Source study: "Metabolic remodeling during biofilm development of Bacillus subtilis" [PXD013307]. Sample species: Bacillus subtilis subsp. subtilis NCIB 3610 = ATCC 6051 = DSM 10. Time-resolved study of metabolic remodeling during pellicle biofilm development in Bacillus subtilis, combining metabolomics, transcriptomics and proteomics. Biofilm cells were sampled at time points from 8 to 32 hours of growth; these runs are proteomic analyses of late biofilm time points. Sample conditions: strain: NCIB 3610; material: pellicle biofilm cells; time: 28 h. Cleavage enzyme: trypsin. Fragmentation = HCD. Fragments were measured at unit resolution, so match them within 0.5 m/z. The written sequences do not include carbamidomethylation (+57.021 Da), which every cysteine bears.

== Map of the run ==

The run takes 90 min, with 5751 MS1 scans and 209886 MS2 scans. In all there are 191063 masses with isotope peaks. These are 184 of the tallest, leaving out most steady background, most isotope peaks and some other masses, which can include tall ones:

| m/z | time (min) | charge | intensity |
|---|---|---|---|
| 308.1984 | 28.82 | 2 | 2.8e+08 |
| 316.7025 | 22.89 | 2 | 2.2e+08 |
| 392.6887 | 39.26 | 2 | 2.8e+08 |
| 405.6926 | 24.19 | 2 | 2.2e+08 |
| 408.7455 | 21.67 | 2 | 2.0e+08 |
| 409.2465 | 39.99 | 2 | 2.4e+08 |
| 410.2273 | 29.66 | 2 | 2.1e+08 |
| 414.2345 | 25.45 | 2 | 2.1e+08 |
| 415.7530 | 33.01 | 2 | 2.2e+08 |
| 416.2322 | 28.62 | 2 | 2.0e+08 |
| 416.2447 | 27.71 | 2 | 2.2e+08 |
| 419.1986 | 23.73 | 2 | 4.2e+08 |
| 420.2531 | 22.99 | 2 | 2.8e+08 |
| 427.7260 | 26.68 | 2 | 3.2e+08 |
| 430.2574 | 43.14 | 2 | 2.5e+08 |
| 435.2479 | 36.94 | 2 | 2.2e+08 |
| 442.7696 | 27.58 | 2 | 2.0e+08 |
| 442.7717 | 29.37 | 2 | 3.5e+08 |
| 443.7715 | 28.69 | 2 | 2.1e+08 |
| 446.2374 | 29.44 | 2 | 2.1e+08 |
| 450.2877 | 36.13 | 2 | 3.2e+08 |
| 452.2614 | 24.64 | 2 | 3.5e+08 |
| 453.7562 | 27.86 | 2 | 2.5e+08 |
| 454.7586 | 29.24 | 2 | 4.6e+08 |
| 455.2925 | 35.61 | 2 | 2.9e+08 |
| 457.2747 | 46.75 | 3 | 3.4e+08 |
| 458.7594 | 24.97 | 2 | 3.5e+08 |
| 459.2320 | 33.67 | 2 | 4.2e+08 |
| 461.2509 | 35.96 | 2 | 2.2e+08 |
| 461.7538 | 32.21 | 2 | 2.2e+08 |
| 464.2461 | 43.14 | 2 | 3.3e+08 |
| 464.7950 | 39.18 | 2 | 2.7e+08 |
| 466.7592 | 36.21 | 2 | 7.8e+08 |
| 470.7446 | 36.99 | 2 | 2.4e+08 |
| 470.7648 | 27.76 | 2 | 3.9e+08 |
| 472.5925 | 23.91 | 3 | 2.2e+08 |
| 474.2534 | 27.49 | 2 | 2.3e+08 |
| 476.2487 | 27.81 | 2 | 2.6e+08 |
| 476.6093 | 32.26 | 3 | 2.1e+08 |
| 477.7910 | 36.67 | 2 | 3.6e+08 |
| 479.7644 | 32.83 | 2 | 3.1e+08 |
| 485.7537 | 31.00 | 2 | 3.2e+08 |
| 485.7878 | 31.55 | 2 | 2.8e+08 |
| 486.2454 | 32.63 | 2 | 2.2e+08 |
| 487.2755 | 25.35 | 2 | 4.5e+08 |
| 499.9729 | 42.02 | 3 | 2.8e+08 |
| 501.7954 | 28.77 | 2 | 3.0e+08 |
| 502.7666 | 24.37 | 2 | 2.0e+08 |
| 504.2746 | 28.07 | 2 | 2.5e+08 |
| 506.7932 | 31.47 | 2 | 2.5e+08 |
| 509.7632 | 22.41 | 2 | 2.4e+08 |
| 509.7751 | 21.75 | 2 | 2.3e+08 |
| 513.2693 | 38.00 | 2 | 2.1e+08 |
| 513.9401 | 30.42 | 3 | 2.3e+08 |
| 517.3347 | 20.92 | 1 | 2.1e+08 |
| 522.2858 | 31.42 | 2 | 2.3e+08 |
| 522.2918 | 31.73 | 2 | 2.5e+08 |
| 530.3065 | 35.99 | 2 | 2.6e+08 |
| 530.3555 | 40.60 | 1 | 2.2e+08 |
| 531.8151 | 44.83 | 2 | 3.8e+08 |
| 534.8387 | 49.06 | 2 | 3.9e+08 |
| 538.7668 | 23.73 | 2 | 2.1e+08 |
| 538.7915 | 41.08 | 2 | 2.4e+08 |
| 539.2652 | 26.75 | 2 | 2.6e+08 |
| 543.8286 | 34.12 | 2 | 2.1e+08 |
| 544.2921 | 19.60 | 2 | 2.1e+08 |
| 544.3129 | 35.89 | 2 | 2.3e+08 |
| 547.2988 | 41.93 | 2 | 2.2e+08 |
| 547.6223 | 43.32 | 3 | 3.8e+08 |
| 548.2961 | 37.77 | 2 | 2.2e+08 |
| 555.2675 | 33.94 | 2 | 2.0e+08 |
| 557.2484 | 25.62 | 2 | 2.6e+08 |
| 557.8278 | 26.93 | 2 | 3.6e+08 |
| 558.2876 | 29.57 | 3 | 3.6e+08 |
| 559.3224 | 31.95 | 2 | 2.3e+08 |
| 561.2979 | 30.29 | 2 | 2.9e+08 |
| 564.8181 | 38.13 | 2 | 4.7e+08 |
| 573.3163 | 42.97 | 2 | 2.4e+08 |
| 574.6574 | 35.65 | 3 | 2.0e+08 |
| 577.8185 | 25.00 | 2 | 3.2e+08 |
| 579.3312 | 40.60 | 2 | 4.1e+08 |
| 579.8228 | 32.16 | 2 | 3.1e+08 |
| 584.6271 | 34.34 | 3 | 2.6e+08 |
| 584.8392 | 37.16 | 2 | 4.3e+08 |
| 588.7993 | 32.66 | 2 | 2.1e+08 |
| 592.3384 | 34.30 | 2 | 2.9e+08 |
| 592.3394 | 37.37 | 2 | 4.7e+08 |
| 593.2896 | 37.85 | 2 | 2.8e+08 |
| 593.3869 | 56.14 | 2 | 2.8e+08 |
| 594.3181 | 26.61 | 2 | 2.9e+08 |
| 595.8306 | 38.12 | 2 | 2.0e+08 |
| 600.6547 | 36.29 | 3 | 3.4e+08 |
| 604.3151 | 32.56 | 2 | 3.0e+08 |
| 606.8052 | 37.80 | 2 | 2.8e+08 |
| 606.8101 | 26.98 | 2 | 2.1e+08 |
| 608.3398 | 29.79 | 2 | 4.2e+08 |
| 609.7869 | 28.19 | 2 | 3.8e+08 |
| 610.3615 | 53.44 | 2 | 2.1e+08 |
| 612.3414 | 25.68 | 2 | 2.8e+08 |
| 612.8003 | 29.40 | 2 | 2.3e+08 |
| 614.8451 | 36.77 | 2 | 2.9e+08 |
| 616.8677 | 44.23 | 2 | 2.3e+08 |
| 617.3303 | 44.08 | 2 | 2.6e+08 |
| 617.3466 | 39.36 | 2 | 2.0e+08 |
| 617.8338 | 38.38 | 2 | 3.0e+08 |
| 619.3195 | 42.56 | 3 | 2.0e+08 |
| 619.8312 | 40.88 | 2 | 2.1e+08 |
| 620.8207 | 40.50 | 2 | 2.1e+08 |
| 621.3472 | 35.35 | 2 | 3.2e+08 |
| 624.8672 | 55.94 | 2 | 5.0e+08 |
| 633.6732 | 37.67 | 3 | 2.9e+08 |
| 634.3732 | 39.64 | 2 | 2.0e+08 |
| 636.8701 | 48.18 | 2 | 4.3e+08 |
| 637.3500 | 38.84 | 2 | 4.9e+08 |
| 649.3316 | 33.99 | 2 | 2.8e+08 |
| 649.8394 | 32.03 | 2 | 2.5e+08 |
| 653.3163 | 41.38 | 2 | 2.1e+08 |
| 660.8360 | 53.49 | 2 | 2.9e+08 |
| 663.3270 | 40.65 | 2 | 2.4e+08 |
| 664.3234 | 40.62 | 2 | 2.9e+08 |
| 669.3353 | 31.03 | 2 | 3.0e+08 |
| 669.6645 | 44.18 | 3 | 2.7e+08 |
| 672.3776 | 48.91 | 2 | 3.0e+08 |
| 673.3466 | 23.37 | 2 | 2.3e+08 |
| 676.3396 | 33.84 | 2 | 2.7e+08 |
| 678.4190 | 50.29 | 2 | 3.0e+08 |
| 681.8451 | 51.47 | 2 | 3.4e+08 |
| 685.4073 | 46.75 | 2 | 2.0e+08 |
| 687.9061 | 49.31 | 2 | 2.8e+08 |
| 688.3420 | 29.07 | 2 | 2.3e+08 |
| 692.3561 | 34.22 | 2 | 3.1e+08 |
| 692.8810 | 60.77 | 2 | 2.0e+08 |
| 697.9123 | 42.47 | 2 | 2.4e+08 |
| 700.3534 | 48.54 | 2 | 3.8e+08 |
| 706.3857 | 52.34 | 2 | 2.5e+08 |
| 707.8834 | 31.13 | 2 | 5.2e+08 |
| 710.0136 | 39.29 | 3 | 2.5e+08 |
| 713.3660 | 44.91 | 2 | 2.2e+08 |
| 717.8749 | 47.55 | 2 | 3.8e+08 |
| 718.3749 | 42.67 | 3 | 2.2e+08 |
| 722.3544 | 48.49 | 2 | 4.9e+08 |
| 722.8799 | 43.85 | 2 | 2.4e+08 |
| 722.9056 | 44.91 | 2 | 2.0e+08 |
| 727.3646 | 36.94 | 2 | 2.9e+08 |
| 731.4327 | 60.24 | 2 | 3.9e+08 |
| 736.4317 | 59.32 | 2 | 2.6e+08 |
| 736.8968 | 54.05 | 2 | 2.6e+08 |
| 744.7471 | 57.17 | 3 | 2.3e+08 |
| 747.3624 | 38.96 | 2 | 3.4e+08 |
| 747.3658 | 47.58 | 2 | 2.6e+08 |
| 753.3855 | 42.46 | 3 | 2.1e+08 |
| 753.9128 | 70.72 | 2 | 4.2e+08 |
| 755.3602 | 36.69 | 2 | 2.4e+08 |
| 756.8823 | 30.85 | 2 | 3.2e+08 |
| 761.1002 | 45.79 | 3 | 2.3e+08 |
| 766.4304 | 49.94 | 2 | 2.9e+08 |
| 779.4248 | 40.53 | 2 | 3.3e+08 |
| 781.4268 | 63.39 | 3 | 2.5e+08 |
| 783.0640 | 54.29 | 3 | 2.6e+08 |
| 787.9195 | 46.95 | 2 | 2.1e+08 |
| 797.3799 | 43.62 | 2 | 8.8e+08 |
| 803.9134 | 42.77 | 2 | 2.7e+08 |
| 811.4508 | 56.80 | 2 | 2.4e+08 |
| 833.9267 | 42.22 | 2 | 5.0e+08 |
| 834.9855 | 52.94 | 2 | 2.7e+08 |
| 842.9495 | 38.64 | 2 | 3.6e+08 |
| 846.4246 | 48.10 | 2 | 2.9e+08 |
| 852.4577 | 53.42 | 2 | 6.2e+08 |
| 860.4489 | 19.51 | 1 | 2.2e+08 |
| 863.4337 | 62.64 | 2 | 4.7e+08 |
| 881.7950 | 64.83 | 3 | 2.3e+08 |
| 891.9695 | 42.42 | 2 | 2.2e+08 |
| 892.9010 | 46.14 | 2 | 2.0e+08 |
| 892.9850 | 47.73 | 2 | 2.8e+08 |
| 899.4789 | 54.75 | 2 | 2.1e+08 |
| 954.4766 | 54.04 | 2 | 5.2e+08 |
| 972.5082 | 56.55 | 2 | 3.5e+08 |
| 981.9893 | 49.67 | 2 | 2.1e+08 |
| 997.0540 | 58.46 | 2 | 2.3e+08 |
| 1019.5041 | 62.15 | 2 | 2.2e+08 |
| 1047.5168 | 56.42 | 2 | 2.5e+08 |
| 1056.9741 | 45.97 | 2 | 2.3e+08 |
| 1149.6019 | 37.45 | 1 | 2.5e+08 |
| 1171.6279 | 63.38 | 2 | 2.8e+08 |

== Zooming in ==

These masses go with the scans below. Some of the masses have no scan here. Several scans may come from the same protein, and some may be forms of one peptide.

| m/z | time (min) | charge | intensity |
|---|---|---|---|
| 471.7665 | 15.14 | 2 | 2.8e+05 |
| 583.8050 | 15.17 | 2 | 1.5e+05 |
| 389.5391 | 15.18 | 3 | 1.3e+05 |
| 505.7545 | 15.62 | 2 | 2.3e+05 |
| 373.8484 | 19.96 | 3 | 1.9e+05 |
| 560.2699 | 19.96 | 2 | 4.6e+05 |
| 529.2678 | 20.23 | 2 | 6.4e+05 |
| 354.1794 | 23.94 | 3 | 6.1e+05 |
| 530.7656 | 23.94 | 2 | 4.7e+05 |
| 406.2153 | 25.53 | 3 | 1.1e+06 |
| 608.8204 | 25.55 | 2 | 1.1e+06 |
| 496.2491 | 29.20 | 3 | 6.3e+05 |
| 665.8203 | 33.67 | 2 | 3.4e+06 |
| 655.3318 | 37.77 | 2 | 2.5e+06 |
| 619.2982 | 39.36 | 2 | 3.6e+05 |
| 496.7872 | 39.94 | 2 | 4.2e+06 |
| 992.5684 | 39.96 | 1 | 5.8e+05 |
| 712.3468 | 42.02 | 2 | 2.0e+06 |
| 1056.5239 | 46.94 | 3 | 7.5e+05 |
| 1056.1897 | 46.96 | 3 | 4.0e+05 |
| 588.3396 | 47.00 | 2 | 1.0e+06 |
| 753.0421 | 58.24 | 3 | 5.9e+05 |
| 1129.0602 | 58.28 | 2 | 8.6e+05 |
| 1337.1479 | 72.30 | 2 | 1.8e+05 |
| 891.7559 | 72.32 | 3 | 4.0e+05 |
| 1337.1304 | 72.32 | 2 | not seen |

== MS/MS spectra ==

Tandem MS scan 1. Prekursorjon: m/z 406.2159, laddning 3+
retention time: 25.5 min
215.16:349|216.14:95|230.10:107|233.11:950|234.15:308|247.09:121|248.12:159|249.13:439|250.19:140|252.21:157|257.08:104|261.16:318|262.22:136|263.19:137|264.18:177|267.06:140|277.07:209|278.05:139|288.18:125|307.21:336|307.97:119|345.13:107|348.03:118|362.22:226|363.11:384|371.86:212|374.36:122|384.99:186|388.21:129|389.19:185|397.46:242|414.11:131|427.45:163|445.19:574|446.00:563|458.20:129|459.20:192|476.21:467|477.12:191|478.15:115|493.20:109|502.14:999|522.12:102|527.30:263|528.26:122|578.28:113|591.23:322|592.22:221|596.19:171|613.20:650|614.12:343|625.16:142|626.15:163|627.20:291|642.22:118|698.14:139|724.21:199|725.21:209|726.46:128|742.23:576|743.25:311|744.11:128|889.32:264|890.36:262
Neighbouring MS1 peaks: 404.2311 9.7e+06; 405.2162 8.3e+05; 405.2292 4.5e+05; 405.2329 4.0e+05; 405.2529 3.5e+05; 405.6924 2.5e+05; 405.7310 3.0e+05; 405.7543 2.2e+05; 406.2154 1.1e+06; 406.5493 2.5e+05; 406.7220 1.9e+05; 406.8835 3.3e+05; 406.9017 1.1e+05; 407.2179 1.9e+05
First choice: TILFEHNNTK, 0.99
From: Polyketide synthase PksR (pksR, O31784)
Fragment matches:
248.12	y(2) +TK
362.22	y(3) +N
476.21	y(4) +N
613.20	y(5) +H
307.21	y(5)++
742.23	y(6) +E
371.86	y(6)++
889.32	y(7) +F
445.19	y(7)++
502.14	y(8)++ +L
215.16	b(2) +TI
345.13	y(3)-NH3
459.20	y(4)-NH3
477.12	y(4) 13C
614.12	y(5) 13C
743.25	y(6) 13C

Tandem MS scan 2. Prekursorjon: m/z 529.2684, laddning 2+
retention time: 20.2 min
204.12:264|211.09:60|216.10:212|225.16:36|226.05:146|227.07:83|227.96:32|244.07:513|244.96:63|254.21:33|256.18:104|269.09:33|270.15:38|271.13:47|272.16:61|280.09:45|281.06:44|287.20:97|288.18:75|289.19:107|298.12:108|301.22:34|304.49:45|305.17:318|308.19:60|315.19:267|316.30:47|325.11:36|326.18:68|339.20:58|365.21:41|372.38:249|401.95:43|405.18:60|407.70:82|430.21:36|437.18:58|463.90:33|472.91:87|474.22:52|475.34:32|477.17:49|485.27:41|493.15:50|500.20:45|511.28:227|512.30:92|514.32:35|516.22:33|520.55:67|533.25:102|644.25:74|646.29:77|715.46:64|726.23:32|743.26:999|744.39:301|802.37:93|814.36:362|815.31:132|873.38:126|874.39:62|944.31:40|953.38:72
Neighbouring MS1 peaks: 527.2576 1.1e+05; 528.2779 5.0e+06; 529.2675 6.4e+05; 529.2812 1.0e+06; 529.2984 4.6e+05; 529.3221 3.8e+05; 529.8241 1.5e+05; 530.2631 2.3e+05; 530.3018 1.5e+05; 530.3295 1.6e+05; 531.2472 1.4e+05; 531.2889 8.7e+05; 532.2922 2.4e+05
First choice: NEAPLQTER, 0.99
From: Polyketide synthase PksR (pksR, O31784)
Fragment matches:
405.18	y(3) +TER
533.25	y(4) +Q
646.29	y(5) +L
743.26	y(6) +P
372.38	y(6)++
814.36	y(7) +A
407.70	y(7)++
244.07	b(2) +NE
315.19	b(3) +A
516.22	y(4)-NH3
226.05	b(2)-H2O
298.12	b(3)-NH3
216.10	a(2)
287.20	a(3) or y(2)-NH3
744.39	y(6) 13C
815.31	y(7) 13C

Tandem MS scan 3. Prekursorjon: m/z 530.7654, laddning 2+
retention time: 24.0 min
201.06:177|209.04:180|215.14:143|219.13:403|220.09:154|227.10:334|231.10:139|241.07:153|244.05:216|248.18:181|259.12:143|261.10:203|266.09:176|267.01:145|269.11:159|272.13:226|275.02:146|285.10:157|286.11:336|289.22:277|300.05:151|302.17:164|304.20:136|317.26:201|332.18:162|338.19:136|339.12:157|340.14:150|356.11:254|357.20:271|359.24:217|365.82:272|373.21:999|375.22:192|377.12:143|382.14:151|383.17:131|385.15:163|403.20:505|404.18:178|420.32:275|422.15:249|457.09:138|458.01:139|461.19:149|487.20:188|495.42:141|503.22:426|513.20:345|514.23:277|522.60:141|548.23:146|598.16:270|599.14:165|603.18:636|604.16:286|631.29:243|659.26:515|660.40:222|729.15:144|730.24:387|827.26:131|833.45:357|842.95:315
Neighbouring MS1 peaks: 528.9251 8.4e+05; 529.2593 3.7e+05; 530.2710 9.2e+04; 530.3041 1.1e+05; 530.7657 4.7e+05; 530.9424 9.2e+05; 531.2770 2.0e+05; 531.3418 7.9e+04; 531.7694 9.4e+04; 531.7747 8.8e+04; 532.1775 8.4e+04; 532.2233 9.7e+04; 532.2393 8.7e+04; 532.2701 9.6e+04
First choice: AFLMHAENK, 0.99
From: Polyketide synthase PksR (pksR, O31784)
Fragment matches:
261.10	y(2) +NK
461.19	y(4) +AE
598.16	y(5) +H
729.15	y(6) +M
495.42	y(8)++ +FL
219.13	b(2) +AF
332.18	b(3) +L
201.06	b(2)-H2O
304.20	a(3)

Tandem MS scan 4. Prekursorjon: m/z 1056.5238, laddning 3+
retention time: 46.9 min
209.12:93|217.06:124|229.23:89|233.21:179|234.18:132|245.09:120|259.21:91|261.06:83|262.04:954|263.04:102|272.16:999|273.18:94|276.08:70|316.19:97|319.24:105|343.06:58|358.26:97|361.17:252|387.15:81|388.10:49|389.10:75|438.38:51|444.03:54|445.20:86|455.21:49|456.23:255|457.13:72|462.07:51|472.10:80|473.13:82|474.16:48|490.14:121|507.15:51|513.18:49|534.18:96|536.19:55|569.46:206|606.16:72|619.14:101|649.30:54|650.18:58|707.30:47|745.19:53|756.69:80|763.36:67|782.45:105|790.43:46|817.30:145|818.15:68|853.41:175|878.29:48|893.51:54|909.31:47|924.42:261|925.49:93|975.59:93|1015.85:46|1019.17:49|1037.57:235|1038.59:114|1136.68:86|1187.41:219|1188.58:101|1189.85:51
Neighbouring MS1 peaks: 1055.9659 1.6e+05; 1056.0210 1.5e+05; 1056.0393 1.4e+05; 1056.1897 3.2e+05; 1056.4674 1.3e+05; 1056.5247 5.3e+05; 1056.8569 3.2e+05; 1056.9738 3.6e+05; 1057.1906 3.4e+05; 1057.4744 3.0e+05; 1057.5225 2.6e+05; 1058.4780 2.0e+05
First choice: FNVEEPASEQHIDAGGYDAVIAANVLHATK at M+1, 0.90
From: Polyketide synthase PksR (pksR, O31784)
Fragment matches:
319.24	y(3) +ATK
456.23	y(4) +H
782.45	y(7) +NVL
853.41	y(8) +A
924.42	y(9) +A
1037.57	y(10) +I
1136.68	y(11) +V
534.18	y(16)+++
893.51	y(18)++ +DA
262.04	b(2) +FN
361.17	b(3) +V
490.14	b(4) +E
619.14	b(5) +E
1015.85	b(19)++
245.09	b(2)-NH3
343.06	b(3)-H2O
472.10	b(4)-H2O
473.13	b(4)-NH3
457.13	y(4) 13C
925.49	y(9) 13C
1038.59	y(10) 13C

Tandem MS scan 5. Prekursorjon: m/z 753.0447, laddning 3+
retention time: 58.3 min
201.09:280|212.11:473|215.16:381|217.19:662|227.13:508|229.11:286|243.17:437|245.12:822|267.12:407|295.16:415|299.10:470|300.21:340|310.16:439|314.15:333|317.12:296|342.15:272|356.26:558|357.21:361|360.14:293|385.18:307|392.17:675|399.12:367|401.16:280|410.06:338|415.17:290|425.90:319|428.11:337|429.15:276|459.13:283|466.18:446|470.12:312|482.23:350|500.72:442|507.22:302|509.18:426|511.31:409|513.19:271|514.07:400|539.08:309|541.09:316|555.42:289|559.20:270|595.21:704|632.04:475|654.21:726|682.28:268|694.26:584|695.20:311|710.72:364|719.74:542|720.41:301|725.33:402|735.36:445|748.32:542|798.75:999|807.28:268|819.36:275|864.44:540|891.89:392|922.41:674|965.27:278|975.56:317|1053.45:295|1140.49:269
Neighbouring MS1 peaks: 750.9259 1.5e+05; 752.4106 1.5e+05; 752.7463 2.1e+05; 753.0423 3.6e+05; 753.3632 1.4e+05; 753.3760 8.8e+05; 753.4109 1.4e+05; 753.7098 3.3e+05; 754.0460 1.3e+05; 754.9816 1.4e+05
First choice: ASATDILFPNSSMDLVEGVYK, 0.99
From: Polyketide synthase PksR (pksR, O31784)
Fragment matches:
310.16	y(2) +YK
466.18	y(4) +GV
595.21	y(5) +E
694.26	y(6) +V
807.28	y(7) +L
922.41	y(8) +D
1053.45	y(9) +M
1140.49	y(10) +S
719.74	y(13)++ +PNS
559.20	b(6)
819.36	b(8) +LF
428.11	b(5)-H2O
695.20	y(6) 13C

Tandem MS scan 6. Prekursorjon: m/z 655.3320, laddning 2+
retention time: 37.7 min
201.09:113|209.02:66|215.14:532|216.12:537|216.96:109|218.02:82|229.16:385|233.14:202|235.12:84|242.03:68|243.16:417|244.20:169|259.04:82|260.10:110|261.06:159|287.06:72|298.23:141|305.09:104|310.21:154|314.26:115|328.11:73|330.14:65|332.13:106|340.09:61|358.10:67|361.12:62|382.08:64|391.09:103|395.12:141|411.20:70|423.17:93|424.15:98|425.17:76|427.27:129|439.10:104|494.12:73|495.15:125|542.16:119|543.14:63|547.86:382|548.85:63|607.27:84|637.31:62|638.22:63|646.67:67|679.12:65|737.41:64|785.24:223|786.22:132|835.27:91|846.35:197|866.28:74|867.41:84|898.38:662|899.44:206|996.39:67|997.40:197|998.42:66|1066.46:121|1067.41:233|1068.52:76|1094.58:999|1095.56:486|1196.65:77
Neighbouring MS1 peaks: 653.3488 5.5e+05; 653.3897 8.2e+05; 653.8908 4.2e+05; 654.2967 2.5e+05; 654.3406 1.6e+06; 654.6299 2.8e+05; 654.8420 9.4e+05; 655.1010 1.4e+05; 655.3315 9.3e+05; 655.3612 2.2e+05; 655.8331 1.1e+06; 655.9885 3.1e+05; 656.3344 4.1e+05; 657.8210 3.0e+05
First choice: SQPVLENFYGR, 0.99
From: Polyketide synthase PksR (pksR, O31784)
Fragment matches:
542.16	y(4)
785.24	y(6) +EN
898.38	y(7) +L
997.40	y(8) +V
1094.58	y(9) +P
547.86	y(9)++
216.12	b(2) +SQ
638.22	y(5)-H2O
637.31	b(6)-NH3
395.12	y(3) or b(4)-NH3
786.22	y(6) 13C
899.44	y(7) 13C
998.42	y(8) 13C
1095.56	y(9) 13C

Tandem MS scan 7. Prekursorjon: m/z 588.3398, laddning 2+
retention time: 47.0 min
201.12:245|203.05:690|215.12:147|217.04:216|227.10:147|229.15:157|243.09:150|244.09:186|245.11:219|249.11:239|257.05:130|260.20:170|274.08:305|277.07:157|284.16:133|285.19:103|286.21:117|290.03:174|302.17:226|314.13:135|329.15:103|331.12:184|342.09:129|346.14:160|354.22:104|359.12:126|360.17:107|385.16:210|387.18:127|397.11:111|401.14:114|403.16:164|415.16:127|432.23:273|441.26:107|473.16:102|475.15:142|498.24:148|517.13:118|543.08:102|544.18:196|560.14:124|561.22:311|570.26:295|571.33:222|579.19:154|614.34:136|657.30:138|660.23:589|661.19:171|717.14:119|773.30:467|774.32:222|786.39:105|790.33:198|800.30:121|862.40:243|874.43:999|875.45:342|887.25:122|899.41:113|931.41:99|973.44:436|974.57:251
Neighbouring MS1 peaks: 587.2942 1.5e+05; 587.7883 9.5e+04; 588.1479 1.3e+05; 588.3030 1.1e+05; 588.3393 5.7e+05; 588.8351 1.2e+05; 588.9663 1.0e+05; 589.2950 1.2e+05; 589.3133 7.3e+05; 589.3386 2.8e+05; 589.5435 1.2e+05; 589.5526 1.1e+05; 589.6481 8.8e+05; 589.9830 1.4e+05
First choice: AMVTLVETALK, 0.99
From: Polyketide synthase PksR (pksR, O31784)
Fragment matches:
260.20	y(2) +LK
331.12	y(3) +A
432.23	y(4) +T
561.22	y(5) +E
660.23	y(6) +V
773.30	y(7) +L
387.18	y(7)++
874.43	y(8) +T
973.44	y(9) +V
203.05	b(2) +AM
302.17	b(3) +V
403.16	b(4) +T
243.09	y(2)-NH3
314.13	y(3)-NH3
415.16	y(4)-NH3
284.16	b(3)-H2O
385.16	b(4)-H2O
498.24	b(5)-H2O
274.08	a(3)
579.19	precursor-H2O++
661.19	y(6) 13C
774.32	y(7) 13C
875.45	y(8) 13C
974.57	y(9) 13C

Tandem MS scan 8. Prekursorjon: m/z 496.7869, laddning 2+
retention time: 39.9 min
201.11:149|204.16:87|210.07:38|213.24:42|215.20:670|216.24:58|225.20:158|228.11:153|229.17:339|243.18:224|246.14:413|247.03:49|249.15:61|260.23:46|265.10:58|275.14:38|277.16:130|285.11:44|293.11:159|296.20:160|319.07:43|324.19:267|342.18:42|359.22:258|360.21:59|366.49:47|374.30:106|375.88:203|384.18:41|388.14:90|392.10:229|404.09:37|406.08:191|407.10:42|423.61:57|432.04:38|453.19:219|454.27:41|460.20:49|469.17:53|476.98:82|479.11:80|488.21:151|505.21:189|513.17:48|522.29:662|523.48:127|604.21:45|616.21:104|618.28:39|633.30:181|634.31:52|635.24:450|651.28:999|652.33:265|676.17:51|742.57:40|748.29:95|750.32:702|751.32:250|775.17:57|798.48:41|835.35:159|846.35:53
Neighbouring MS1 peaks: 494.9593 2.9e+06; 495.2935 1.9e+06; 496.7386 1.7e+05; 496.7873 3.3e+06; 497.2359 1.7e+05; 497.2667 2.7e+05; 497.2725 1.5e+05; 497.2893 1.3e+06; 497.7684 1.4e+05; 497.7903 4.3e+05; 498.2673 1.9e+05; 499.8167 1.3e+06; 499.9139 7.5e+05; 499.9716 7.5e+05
First choice: ELVEYLVK, 0.99
From: Polyketide synthase PksR (pksR, O31784)
Fragment matches:
246.14	y(2) +VK
359.22	y(3) +L
522.29	y(4) +Y
651.28	y(5) +E
750.32	y(6) +V
375.88	y(6)++
243.18	b(2) +EL
846.35	b(7)
228.11	y(2)-H2O
633.30	y(5)-H2O
324.19	b(3)-H2O
453.19	b(4)-H2O
616.21	b(5)-H2O
215.20	a(2)
360.21	y(3) 13C
454.27	b(4)-H2O 13C
523.48	y(4) 13C
652.33	y(5) 13C
751.32	y(6) 13C

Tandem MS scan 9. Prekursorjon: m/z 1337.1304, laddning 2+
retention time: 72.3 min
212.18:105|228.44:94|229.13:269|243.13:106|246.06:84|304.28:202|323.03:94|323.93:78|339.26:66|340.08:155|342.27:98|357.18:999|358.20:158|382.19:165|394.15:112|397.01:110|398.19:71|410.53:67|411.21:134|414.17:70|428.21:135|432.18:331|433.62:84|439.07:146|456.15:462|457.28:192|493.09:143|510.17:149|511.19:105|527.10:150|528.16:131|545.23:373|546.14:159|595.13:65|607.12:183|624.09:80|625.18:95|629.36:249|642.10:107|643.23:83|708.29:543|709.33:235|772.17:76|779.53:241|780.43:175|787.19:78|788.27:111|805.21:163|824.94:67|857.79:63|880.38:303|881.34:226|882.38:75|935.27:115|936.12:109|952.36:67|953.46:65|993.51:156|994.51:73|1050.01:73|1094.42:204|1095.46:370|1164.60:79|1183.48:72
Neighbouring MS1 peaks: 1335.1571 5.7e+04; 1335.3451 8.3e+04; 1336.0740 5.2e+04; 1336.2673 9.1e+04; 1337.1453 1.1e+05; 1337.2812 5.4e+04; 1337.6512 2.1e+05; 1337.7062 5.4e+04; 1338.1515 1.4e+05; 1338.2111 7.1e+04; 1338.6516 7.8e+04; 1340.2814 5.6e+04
First choice: NNQVADYFNDVLADTLTAYLQER, 0.90
From: Polyketide synthase PksR (pksR, O31784)
Fragment matches:
304.28	y(2) +ER
432.18	y(3) +Q
545.23	y(4) +L
708.29	y(5) +Y
779.53	y(6) +A
880.38	y(7) +T
993.51	y(8) +L
1094.42	y(9) +T
229.13	b(2) +NN
357.18	b(3) +Q
456.15	b(4) +V
527.10	b(5) +A
642.10	b(6) +D
805.21	b(7) +Y
952.36	b(8) +F
414.17	y(3)-H2O
212.18	b(2)-NH3
339.26	b(3)-H2O
340.08	b(3)-NH3
439.07	b(4)-NH3
510.17	b(5)-NH3
624.09	b(6)-H2O
625.18	b(6)-NH3
787.19	b(7)-H2O
788.27	b(7)-NH3
935.27	b(8)-NH3
1164.60	b(10)-NH3
428.21	a(4)
358.20	b(3) 13C
457.28	b(4) 13C
546.14	y(4) 13C
709.33	y(5) 13C
994.51	y(8) 13C

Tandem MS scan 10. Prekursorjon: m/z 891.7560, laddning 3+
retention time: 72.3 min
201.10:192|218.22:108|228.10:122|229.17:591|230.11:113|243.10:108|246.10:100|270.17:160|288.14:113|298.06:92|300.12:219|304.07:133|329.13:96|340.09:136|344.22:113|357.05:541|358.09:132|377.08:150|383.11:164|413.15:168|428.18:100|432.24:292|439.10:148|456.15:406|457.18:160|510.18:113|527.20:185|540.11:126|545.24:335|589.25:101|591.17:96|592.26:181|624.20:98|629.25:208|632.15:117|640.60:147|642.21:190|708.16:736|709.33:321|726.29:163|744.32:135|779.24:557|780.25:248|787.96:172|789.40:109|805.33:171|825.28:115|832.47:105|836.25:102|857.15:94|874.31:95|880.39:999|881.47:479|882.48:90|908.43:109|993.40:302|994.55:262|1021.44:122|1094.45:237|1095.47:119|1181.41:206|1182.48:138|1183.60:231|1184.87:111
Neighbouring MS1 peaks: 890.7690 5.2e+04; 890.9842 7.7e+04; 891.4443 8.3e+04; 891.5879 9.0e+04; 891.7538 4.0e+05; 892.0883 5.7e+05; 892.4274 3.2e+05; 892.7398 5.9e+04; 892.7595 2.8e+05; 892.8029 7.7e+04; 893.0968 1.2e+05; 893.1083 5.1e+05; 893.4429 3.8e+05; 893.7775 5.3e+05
Same neutral mass as scan 9, in a different charge state and at about the same time. The peaks in common include that scan's y(2), y(3), y(4), y(5), y(6), y(7), y(8) and y(9).
First choice: NNQVADYFNDVLADTLTAYLQER, 0.90
From: Polyketide synthase PksR (pksR, O31784)
Fragment matches:
304.07	y(2) +ER
432.24	y(3) +Q
545.24	y(4) +L
708.16	y(5) +Y
779.24	y(6) +A
880.39	y(7) +T
993.40	y(8) +L
1094.45	y(9) +T
229.17	b(2) +NN
357.05	b(3) +Q
456.15	b(4) +V
527.20	b(5) +A
642.21	b(6) +D
805.33	b(7) +Y
1181.41	b(10) +FND
340.09	b(3)-NH3
439.10	b(4)-NH3
510.18	b(5)-NH3
624.20	b(6)-H2O
201.10	a(2)
329.13	a(3)
428.18	a(4)
640.60	b(11)++ or y(11)++
358.09	b(3) 13C
457.18	b(4) 13C
709.33	y(5) 13C
780.25	y(6) 13C
881.47	y(7) 13C
1095.47	y(9) 13C
1182.48	b(10) 13C

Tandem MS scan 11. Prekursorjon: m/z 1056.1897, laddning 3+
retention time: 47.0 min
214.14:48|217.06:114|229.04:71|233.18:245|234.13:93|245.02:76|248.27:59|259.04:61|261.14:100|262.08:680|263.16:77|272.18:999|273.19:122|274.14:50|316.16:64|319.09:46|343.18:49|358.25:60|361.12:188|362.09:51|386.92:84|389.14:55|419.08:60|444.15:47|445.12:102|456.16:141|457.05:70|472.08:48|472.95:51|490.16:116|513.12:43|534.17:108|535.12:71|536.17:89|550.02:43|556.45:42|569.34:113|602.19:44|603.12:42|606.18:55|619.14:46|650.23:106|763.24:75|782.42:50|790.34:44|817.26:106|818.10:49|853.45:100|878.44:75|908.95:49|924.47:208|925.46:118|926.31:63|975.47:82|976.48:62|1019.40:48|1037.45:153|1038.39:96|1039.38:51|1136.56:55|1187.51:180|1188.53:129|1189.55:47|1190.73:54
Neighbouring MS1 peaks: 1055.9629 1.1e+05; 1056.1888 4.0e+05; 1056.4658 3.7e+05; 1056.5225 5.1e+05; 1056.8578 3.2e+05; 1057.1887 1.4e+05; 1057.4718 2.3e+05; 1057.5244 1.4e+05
First choice: FNVEEPASEQHIDAGGYDAVIAANVLHATK, 0.90
From: Polyketide synthase PksR (pksR, O31784)
Fragment matches:
319.09	y(3) +ATK
456.16	y(4) +H
569.34	y(5) +L
782.42	y(7) +NV
853.45	y(8) +A
924.47	y(9) +A
1037.45	y(10) +I
1136.56	y(11) +V
534.17	y(16)+++
262.08	b(2) +FN
361.12	b(3) +V
490.16	b(4) +E
619.14	b(5) +E
245.02	b(2)-NH3
343.18	b(3)-H2O
472.08	b(4)-H2O
602.19	b(5)-NH3
975.47	a(9)
362.09	b(3) 13C
925.46	y(9) 13C
1038.39	y(10) 13C

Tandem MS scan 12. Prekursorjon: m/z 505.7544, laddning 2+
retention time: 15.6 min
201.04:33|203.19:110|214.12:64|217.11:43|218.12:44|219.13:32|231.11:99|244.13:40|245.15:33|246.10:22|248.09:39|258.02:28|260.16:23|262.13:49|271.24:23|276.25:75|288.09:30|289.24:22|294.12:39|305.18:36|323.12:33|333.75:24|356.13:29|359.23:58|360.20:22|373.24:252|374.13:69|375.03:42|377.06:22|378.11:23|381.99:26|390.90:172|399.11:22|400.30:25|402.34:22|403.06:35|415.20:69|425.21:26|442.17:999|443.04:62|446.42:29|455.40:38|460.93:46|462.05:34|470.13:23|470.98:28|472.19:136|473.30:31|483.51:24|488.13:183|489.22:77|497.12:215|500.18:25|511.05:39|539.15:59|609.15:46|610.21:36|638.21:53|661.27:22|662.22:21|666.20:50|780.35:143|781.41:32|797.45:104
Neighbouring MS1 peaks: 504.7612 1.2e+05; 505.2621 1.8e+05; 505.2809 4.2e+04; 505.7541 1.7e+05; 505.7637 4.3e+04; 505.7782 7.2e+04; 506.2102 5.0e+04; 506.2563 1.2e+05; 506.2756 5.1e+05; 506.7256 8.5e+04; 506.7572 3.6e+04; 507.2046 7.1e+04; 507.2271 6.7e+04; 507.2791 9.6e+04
First choice: TENGHVPTR, 0.99
From: Polyketide synthase PksR (pksR, O31784)
Fragment matches:
276.25	y(2) +TR
373.24	y(3) +P
472.19	y(4) +V
780.35	y(7) +NGH
390.90	y(7)++
231.11	b(2) +TE
539.15	b(5) +NGH
638.21	b(6) +V
356.13	y(3)-NH3
203.19	a(2)
473.30	y(4) 13C
781.41	y(7) 13C

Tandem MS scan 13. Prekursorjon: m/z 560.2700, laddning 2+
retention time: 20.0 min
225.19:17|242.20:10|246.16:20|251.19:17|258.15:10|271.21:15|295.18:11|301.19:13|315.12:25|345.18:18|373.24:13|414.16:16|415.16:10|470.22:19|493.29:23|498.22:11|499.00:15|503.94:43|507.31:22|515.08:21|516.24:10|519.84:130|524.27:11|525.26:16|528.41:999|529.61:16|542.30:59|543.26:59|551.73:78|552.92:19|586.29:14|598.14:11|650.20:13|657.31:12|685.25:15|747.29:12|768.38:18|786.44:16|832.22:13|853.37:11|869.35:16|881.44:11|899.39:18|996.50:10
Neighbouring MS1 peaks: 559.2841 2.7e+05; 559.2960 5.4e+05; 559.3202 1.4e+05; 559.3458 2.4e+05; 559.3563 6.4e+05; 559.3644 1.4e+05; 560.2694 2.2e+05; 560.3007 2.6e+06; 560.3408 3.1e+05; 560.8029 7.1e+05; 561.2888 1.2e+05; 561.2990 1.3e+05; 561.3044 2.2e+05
First choice: IHEDTTFEK, 0.90
From: Polyketide synthase PksR (pksR, O31784)
Fragment matches:
503.94	y(8)++
507.31	y(4)-NH3

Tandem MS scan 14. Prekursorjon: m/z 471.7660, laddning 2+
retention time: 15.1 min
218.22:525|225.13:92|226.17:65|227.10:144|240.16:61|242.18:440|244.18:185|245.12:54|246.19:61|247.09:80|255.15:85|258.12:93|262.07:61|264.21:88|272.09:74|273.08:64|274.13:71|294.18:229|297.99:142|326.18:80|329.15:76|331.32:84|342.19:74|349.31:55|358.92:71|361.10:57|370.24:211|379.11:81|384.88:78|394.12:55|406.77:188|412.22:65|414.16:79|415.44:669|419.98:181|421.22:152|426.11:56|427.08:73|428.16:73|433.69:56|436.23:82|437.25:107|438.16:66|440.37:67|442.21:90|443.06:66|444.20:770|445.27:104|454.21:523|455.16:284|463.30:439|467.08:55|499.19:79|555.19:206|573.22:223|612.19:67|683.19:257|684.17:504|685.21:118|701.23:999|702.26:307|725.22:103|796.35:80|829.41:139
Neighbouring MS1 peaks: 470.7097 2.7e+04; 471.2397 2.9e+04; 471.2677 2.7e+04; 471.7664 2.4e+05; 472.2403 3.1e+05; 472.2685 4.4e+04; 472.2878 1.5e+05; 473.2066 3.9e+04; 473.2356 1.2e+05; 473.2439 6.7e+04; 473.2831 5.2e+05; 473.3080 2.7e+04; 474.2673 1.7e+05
First choice: LKQEPEAK, 0.99
From: Polyketide synthase PksR (pksR, O31784)
Fragment matches:
218.22	y(2) +AK
444.20	y(4) +PE
573.22	y(5) +E
701.23	y(6) +Q
829.41	y(7) +K
415.44	y(7)++
242.18	b(2) +LK
370.24	b(3) +Q
499.19	b(4) +E
725.22	b(6) +PE
796.35	b(7) +A
329.15	y(3)-H2O
426.11	y(4)-H2O
225.13	b(2)-NH3
342.19	a(3)
445.27	y(4) 13C
702.26	y(6) 13C

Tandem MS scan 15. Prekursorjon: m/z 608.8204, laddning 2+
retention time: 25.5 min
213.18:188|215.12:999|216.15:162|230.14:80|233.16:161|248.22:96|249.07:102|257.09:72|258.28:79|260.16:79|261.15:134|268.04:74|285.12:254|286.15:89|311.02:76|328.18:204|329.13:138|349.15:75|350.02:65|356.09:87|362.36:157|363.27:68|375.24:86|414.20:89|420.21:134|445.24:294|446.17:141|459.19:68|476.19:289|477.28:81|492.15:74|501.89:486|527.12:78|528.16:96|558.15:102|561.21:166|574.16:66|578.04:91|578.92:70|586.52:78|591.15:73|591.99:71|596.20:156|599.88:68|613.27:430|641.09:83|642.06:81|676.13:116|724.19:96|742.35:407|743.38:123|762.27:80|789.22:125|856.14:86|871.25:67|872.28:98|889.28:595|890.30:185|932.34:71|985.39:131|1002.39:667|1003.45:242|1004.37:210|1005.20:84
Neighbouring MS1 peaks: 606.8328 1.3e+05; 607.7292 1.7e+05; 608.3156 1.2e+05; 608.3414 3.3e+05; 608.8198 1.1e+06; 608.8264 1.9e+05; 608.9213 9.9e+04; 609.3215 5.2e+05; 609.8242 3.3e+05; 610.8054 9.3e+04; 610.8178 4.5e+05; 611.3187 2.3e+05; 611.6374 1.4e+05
The same neutral mass as scan 1, in a different charge state and at about the same time. Recurring here: scan 1's b(2), y(2), y(4), y(5), y(6), y(7), y(7)++ and y(8)++.
First choice: TILFEHNNTK, 0.99
From: Polyketide synthase PksR (pksR, O31784)
Fragment matches:
248.22	y(2) +TK
476.19	y(4) +NN
613.27	y(5) +H
742.35	y(6) +E
889.28	y(7) +F
445.24	y(7)++
1002.39	y(8) +L
501.89	y(8)++
215.12	b(2) +TI
328.18	b(3) +L
230.14	y(2)-H2O
459.19	y(4)-NH3
596.20	y(5)-NH3
985.39	y(8)-NH3
599.88	precursor-H2O++
477.28	y(4) 13C
743.38	y(6) 13C
890.30	y(7) 13C
1003.45	y(8) 13C

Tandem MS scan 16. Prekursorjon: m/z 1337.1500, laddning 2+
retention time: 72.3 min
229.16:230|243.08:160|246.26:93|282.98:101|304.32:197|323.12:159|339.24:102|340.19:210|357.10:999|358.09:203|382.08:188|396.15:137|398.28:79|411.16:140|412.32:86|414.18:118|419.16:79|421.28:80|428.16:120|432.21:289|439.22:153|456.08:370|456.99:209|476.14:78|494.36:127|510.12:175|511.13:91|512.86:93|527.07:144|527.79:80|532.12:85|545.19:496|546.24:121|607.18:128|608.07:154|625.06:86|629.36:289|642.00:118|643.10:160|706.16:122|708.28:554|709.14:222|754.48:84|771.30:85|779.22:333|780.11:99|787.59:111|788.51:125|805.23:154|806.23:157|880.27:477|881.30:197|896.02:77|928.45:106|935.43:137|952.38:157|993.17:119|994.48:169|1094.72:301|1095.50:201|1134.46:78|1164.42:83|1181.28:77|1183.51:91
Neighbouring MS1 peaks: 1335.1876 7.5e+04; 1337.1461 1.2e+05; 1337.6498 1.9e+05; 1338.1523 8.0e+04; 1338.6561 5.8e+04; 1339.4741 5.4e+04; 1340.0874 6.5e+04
Same precursor as scan 9 and at about the same time. The peaks in common include that scan's b(8), y(2), y(3), y(4), y(5), y(6), y(7) and y(9).
First choice: NNQVADYFNDVLADTLTAYLQER, 0.99
From: Polyketide synthase PksR (pksR, O31784)
Fragment matches:
304.32	y(2) +ER
432.21	y(3) +Q
545.19	y(4) +L
708.28	y(5) +Y
779.22	y(6) +A
880.27	y(7) +T
1094.72	y(9) +TL
229.16	b(2) +NN
357.10	b(3) +Q
456.08	b(4) +V
527.07	b(5) +A
805.23	b(7) +DY
952.38	b(8) +F
1181.28	b(10) +ND
414.18	y(3)-H2O
339.24	b(3)-H2O
340.19	b(3)-NH3
439.22	b(4)-NH3
510.12	b(5)-NH3
935.43	b(8)-NH3
1164.42	b(10)-NH3
428.16	a(4)
358.09	b(3) 13C
546.24	y(4) 13C
709.14	y(5) 13C
780.11	y(6) 13C
881.30	y(7) 13C

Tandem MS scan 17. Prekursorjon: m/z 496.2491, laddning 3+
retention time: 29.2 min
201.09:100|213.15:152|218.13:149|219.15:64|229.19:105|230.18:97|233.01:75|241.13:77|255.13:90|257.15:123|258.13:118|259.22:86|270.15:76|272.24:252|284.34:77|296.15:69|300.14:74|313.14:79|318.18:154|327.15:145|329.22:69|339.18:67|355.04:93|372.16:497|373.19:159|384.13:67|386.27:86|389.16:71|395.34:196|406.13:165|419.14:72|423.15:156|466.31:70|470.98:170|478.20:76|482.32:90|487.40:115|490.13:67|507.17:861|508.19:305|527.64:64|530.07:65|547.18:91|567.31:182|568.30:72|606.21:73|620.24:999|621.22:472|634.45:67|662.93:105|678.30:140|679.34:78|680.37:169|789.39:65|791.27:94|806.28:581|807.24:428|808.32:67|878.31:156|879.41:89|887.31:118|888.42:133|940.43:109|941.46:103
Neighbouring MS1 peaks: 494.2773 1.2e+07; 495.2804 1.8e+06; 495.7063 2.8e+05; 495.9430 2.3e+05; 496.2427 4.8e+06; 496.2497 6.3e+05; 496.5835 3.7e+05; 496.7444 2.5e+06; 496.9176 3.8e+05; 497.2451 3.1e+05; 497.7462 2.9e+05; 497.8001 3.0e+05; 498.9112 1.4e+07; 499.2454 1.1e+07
First choice: YGPDNPYLTYKR, 0.90
From: Polyketide synthase PksR (pksR, O31784)
Fragment matches:
466.31	y(3) +YKR
567.31	y(4) +T
284.34	y(4)++
680.37	y(5) +L
940.43	y(7) +PY
470.98	y(7)++
423.15	y(10)+++ +PDN
318.18	b(3) +YGP
547.18	b(5) +DN
300.14	b(3)-H2O
530.07	b(5)-NH3
789.39	b(7)-H2O
395.34	b(7)-H2O++
568.30	y(4) 13C

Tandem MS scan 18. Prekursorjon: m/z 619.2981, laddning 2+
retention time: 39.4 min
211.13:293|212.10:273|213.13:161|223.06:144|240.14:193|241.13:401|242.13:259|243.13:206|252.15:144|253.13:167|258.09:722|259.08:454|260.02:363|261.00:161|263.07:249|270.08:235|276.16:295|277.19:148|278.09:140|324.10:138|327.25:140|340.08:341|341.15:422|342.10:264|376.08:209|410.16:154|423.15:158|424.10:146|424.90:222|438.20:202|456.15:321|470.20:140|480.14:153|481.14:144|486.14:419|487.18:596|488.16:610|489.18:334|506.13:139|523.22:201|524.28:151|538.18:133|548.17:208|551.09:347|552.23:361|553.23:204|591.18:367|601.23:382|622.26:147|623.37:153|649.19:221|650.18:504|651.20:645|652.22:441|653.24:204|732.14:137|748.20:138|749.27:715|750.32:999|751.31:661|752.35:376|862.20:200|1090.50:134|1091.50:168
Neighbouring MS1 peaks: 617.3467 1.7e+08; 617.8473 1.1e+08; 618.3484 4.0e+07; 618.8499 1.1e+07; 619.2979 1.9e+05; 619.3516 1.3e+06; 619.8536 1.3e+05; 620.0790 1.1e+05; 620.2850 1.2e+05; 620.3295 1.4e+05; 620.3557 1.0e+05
First choice: FDLLQDNNMK, 0.90
From: Polyketide synthase PksR (pksR, O31784)
Fragment matches:
506.13	y(4)
749.27	y(6) +QD
862.20	y(7) +L
1090.50	y(9) +DL
263.07	b(2) +FD
376.08	b(3) +L
1091.50	b(9)
488.16	y(4)-H2O or y(8)++

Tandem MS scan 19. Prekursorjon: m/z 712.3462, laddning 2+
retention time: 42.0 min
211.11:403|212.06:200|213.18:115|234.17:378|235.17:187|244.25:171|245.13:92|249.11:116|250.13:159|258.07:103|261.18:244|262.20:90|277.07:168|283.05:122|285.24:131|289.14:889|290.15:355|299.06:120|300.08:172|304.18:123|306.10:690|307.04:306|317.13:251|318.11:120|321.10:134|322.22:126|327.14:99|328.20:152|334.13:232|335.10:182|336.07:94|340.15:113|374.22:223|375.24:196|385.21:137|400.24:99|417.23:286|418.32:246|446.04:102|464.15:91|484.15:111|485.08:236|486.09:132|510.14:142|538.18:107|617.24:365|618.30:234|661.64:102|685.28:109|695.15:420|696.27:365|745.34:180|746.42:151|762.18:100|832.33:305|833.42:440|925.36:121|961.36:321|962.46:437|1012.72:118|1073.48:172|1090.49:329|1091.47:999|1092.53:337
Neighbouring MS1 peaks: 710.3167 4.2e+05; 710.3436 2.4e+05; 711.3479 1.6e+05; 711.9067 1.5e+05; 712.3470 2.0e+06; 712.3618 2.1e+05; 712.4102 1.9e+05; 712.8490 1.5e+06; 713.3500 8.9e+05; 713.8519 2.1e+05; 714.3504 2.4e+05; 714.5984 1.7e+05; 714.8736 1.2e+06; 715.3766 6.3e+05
First choice: WFEESQSILER, 0.99
From: Polyketide synthase PksR (pksR, O31784)
Fragment matches:
304.18	y(2) +ER
417.23	y(3) +L
617.24	y(5) +SI
745.34	y(6) +Q
832.33	y(7) +S
961.36	y(8) +E
1090.49	y(9) +E
334.13	b(2) +WF
400.24	y(3)-NH3
1073.48	y(9)-NH3
306.10	a(2)

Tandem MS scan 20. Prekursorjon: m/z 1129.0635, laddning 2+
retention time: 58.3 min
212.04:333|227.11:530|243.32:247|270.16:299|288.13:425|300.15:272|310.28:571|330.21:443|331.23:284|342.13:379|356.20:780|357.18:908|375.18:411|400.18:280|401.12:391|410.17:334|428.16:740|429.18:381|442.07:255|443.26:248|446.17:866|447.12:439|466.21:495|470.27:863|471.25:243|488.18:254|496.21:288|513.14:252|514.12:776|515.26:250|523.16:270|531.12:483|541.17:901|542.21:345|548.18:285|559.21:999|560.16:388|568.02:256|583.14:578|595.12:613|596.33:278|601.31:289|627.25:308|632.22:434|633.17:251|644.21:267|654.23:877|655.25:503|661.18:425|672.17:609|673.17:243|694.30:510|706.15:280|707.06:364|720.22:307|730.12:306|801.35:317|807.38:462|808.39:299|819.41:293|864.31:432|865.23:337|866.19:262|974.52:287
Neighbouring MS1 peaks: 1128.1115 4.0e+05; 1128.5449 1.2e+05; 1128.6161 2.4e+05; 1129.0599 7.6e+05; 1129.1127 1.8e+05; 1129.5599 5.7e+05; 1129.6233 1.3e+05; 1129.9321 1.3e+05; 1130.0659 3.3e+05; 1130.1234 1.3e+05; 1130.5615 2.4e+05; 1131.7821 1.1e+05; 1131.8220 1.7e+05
Same neutral mass as scan 5, in a different charge state and at about the same time. Shared peaks include that scan's b(6), b(8), y(4), y(5), y(6) and y(7).
First choice: ASATDILFPNSSMDLVEGVYK, 0.99
From: Polyketide synthase PksR (pksR, O31784)
Fragment matches:
466.21	y(4)
595.12	y(5) +E
694.30	y(6) +V
807.38	y(7) +L
446.17	b(5)
559.21	b(6) +I
672.17	b(7) +L
819.41	b(8) +F
212.04	b(3)-H2O
428.16	b(5)-H2O
541.17	b(6)-H2O
801.35	b(8)-H2O
644.21	a(7)
542.21	b(6)-H2O 13C
560.16	b(6) 13C
673.17	b(7) 13C
808.39	y(7) 13C

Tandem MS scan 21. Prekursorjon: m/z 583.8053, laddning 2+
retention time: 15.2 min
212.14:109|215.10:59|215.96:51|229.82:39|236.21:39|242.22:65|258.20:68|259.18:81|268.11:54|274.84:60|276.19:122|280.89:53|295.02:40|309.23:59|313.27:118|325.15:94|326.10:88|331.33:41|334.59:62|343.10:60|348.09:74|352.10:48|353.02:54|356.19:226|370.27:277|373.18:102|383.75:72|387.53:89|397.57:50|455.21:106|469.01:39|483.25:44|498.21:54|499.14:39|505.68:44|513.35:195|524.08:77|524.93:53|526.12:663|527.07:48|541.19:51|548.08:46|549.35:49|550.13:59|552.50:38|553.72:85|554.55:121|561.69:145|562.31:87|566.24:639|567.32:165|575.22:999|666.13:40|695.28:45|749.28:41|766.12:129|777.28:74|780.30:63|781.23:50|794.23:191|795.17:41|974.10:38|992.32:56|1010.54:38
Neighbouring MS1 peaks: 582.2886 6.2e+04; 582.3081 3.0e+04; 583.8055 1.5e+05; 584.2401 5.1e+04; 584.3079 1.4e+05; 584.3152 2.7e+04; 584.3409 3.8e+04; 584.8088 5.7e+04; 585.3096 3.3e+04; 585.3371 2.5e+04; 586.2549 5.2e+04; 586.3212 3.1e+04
Against scan 12, the neutral mass is about 156.10 Da heavier. Recurring here: that scan's y(2), y(3) and y(7). Moved by the same mass: scan 12's b(5) to 695.28 (b(6) here), b(6) to 794.23 (b(7) here).
First choice: RTENGHVPTR, 0.99
From: Polyketide synthase PksR (pksR, O31784)
Fragment matches:
276.19	y(2) +TR
373.18	y(3) +P
780.30	y(7)
1010.54	y(9) +TE
695.28	b(6)
794.23	b(7) +V
259.18	y(2)-NH3
356.19	y(3)-NH3
370.27	b(3)-NH3
483.25	b(4)-H2O
541.19	b(5)-NH3
777.28	b(7)-NH3
455.21	y(4)-NH3 or y(8)++
575.22	precursor-H2O++
795.17	b(7) 13C

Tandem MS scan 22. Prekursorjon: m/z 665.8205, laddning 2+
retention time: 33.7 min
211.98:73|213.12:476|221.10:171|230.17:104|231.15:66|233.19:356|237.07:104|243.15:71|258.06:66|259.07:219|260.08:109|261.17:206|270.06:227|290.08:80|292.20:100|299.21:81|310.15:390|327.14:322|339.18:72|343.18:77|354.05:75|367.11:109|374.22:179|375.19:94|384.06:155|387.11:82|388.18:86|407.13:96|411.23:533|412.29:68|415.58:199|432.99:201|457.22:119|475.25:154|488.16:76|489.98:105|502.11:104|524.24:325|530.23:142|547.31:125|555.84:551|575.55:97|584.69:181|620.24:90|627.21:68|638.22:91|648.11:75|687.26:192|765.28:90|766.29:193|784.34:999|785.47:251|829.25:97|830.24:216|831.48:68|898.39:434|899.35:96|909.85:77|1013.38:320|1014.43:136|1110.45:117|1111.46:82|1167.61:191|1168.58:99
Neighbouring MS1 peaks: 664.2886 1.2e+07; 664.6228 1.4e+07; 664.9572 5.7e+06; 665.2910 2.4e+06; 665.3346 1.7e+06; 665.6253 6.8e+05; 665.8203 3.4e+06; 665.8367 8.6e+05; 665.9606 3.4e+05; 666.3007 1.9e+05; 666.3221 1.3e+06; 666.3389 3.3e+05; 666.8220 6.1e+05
Compared with scan 17, this peptide measures about 156.10 Da lighter. Shifted by that mass: scan 17's y(3) to 310.15 (y(2) here), y(4) to 411.23 (y(3) here), y(5) to 524.24 (y(4) here), y(7) to 784.34 (y(6) here).
First choice: YGPDNPYLTYK, 0.99
From: Polyketide synthase PksR (pksR, O31784)
Fragment matches:
310.15	y(2) +YK
411.23	y(3) +T
524.24	y(4) +L
687.26	y(5) +Y
784.34	y(6) +P
898.39	y(7) +N
1013.38	y(8) +D
1110.45	y(9) +P
555.84	y(9)++
1167.61	y(10) +G
221.10	b(2) +YG
432.99	b(4) +PD
627.21	b(6)-NH3
290.08	a(3)
412.29	y(3) 13C
785.47	y(6) 13C
899.35	y(7) 13C
1014.43	y(8) 13C
1111.46	y(9) 13C
1168.58	y(10) 13C

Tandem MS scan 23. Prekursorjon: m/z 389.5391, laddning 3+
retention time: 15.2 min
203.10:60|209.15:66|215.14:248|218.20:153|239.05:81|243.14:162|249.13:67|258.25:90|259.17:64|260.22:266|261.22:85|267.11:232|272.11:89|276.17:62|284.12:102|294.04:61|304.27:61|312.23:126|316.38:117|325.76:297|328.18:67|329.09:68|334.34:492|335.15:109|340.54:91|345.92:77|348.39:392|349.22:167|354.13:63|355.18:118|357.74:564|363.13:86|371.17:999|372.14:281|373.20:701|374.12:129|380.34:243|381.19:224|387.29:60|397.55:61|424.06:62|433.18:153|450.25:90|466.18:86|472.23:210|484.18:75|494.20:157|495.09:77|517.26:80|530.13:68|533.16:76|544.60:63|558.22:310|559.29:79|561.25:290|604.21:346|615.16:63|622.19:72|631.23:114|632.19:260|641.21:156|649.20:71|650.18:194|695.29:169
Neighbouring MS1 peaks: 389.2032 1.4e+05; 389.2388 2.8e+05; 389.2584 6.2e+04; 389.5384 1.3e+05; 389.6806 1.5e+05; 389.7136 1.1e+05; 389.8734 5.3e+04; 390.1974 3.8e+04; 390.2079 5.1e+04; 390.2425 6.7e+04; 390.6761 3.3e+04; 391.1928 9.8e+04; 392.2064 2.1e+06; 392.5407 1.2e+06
The same neutral mass as scan 21, at another charge and at about the same time. The peaks in common include that scan's b(6), y(2) and y(3).
First choice: RTENGHVPTR, 0.99
From: Polyketide synthase PksR (pksR, O31784)
Fragment matches:
276.17	y(2) +TR
373.20	y(3) +P
472.23	y(4) +V
387.29	b(3) +RTE
558.22	b(5) +NG
695.29	b(6) +H
348.39	b(6)++
355.18	y(3)-H2O
484.18	b(4)-NH3
374.12	y(3) 13C
559.29	b(5) 13C

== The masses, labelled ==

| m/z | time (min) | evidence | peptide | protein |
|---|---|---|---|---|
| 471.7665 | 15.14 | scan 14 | LKQEPEAK | pksR |
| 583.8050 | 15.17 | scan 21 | RTENGHVPTR | pksR |
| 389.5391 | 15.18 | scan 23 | RTENGHVPTR | pksR |
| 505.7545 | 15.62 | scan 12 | TENGHVPTR | pksR |
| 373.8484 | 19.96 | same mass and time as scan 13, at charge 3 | IHEDTTFEK | pksR |
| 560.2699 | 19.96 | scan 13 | IHEDTTFEK | pksR |
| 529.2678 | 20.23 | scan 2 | NEAPLQTER | pksR |
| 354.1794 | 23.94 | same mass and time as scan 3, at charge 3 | AFLMHAENK | pksR |
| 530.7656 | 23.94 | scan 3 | AFLMHAENK | pksR |
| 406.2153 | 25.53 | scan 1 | TILFEHNNTK | pksR |
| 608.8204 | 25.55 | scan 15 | TILFEHNNTK | pksR |
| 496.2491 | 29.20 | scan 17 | YGPDNPYLTYKR | pksR |
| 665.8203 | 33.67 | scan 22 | YGPDNPYLTYK | pksR |
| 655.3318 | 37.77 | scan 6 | SQPVLENFYGR | pksR |
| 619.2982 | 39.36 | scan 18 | FDLLQDNNMK | pksR |
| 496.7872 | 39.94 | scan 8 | ELVEYLVK | pksR |
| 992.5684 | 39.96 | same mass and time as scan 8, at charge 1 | ELVEYLVK | pksR |
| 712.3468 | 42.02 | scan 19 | WFEESQSILER | pksR |
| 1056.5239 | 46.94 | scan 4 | FNVEEPASEQHIDAGGYDAVIAANVLHATK at M+1 | pksR |
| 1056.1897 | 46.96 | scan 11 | FNVEEPASEQHIDAGGYDAVIAANVLHATK | pksR |
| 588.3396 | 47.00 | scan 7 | AMVTLVETALK | pksR |
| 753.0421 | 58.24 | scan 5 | ASATDILFPNSSMDLVEGVYK | pksR |
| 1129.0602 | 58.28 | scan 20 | ASATDILFPNSSMDLVEGVYK | pksR |
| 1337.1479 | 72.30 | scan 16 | NNQVADYFNDVLADTLTAYLQER | pksR |
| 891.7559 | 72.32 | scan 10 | NNQVADYFNDVLADTLTAYLQER | pksR |
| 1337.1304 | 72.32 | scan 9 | NNQVADYFNDVLADTLTAYLQER | pksR |

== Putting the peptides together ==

- Scans 1, 2, 3, 4, 5, 6, 7, 8, 9, 10, 11, 12, 13, 14, 15, 16, 17, 18, 19, 20, 21, 22 and 23: 17 peptides of Polyketide synthase PksR (pksR, O31784). These scans cover residues 27-48, 54-63, 80-100, 110-161, 200-250, 400-408, 433-450 and 470-478 of its 2543 residues.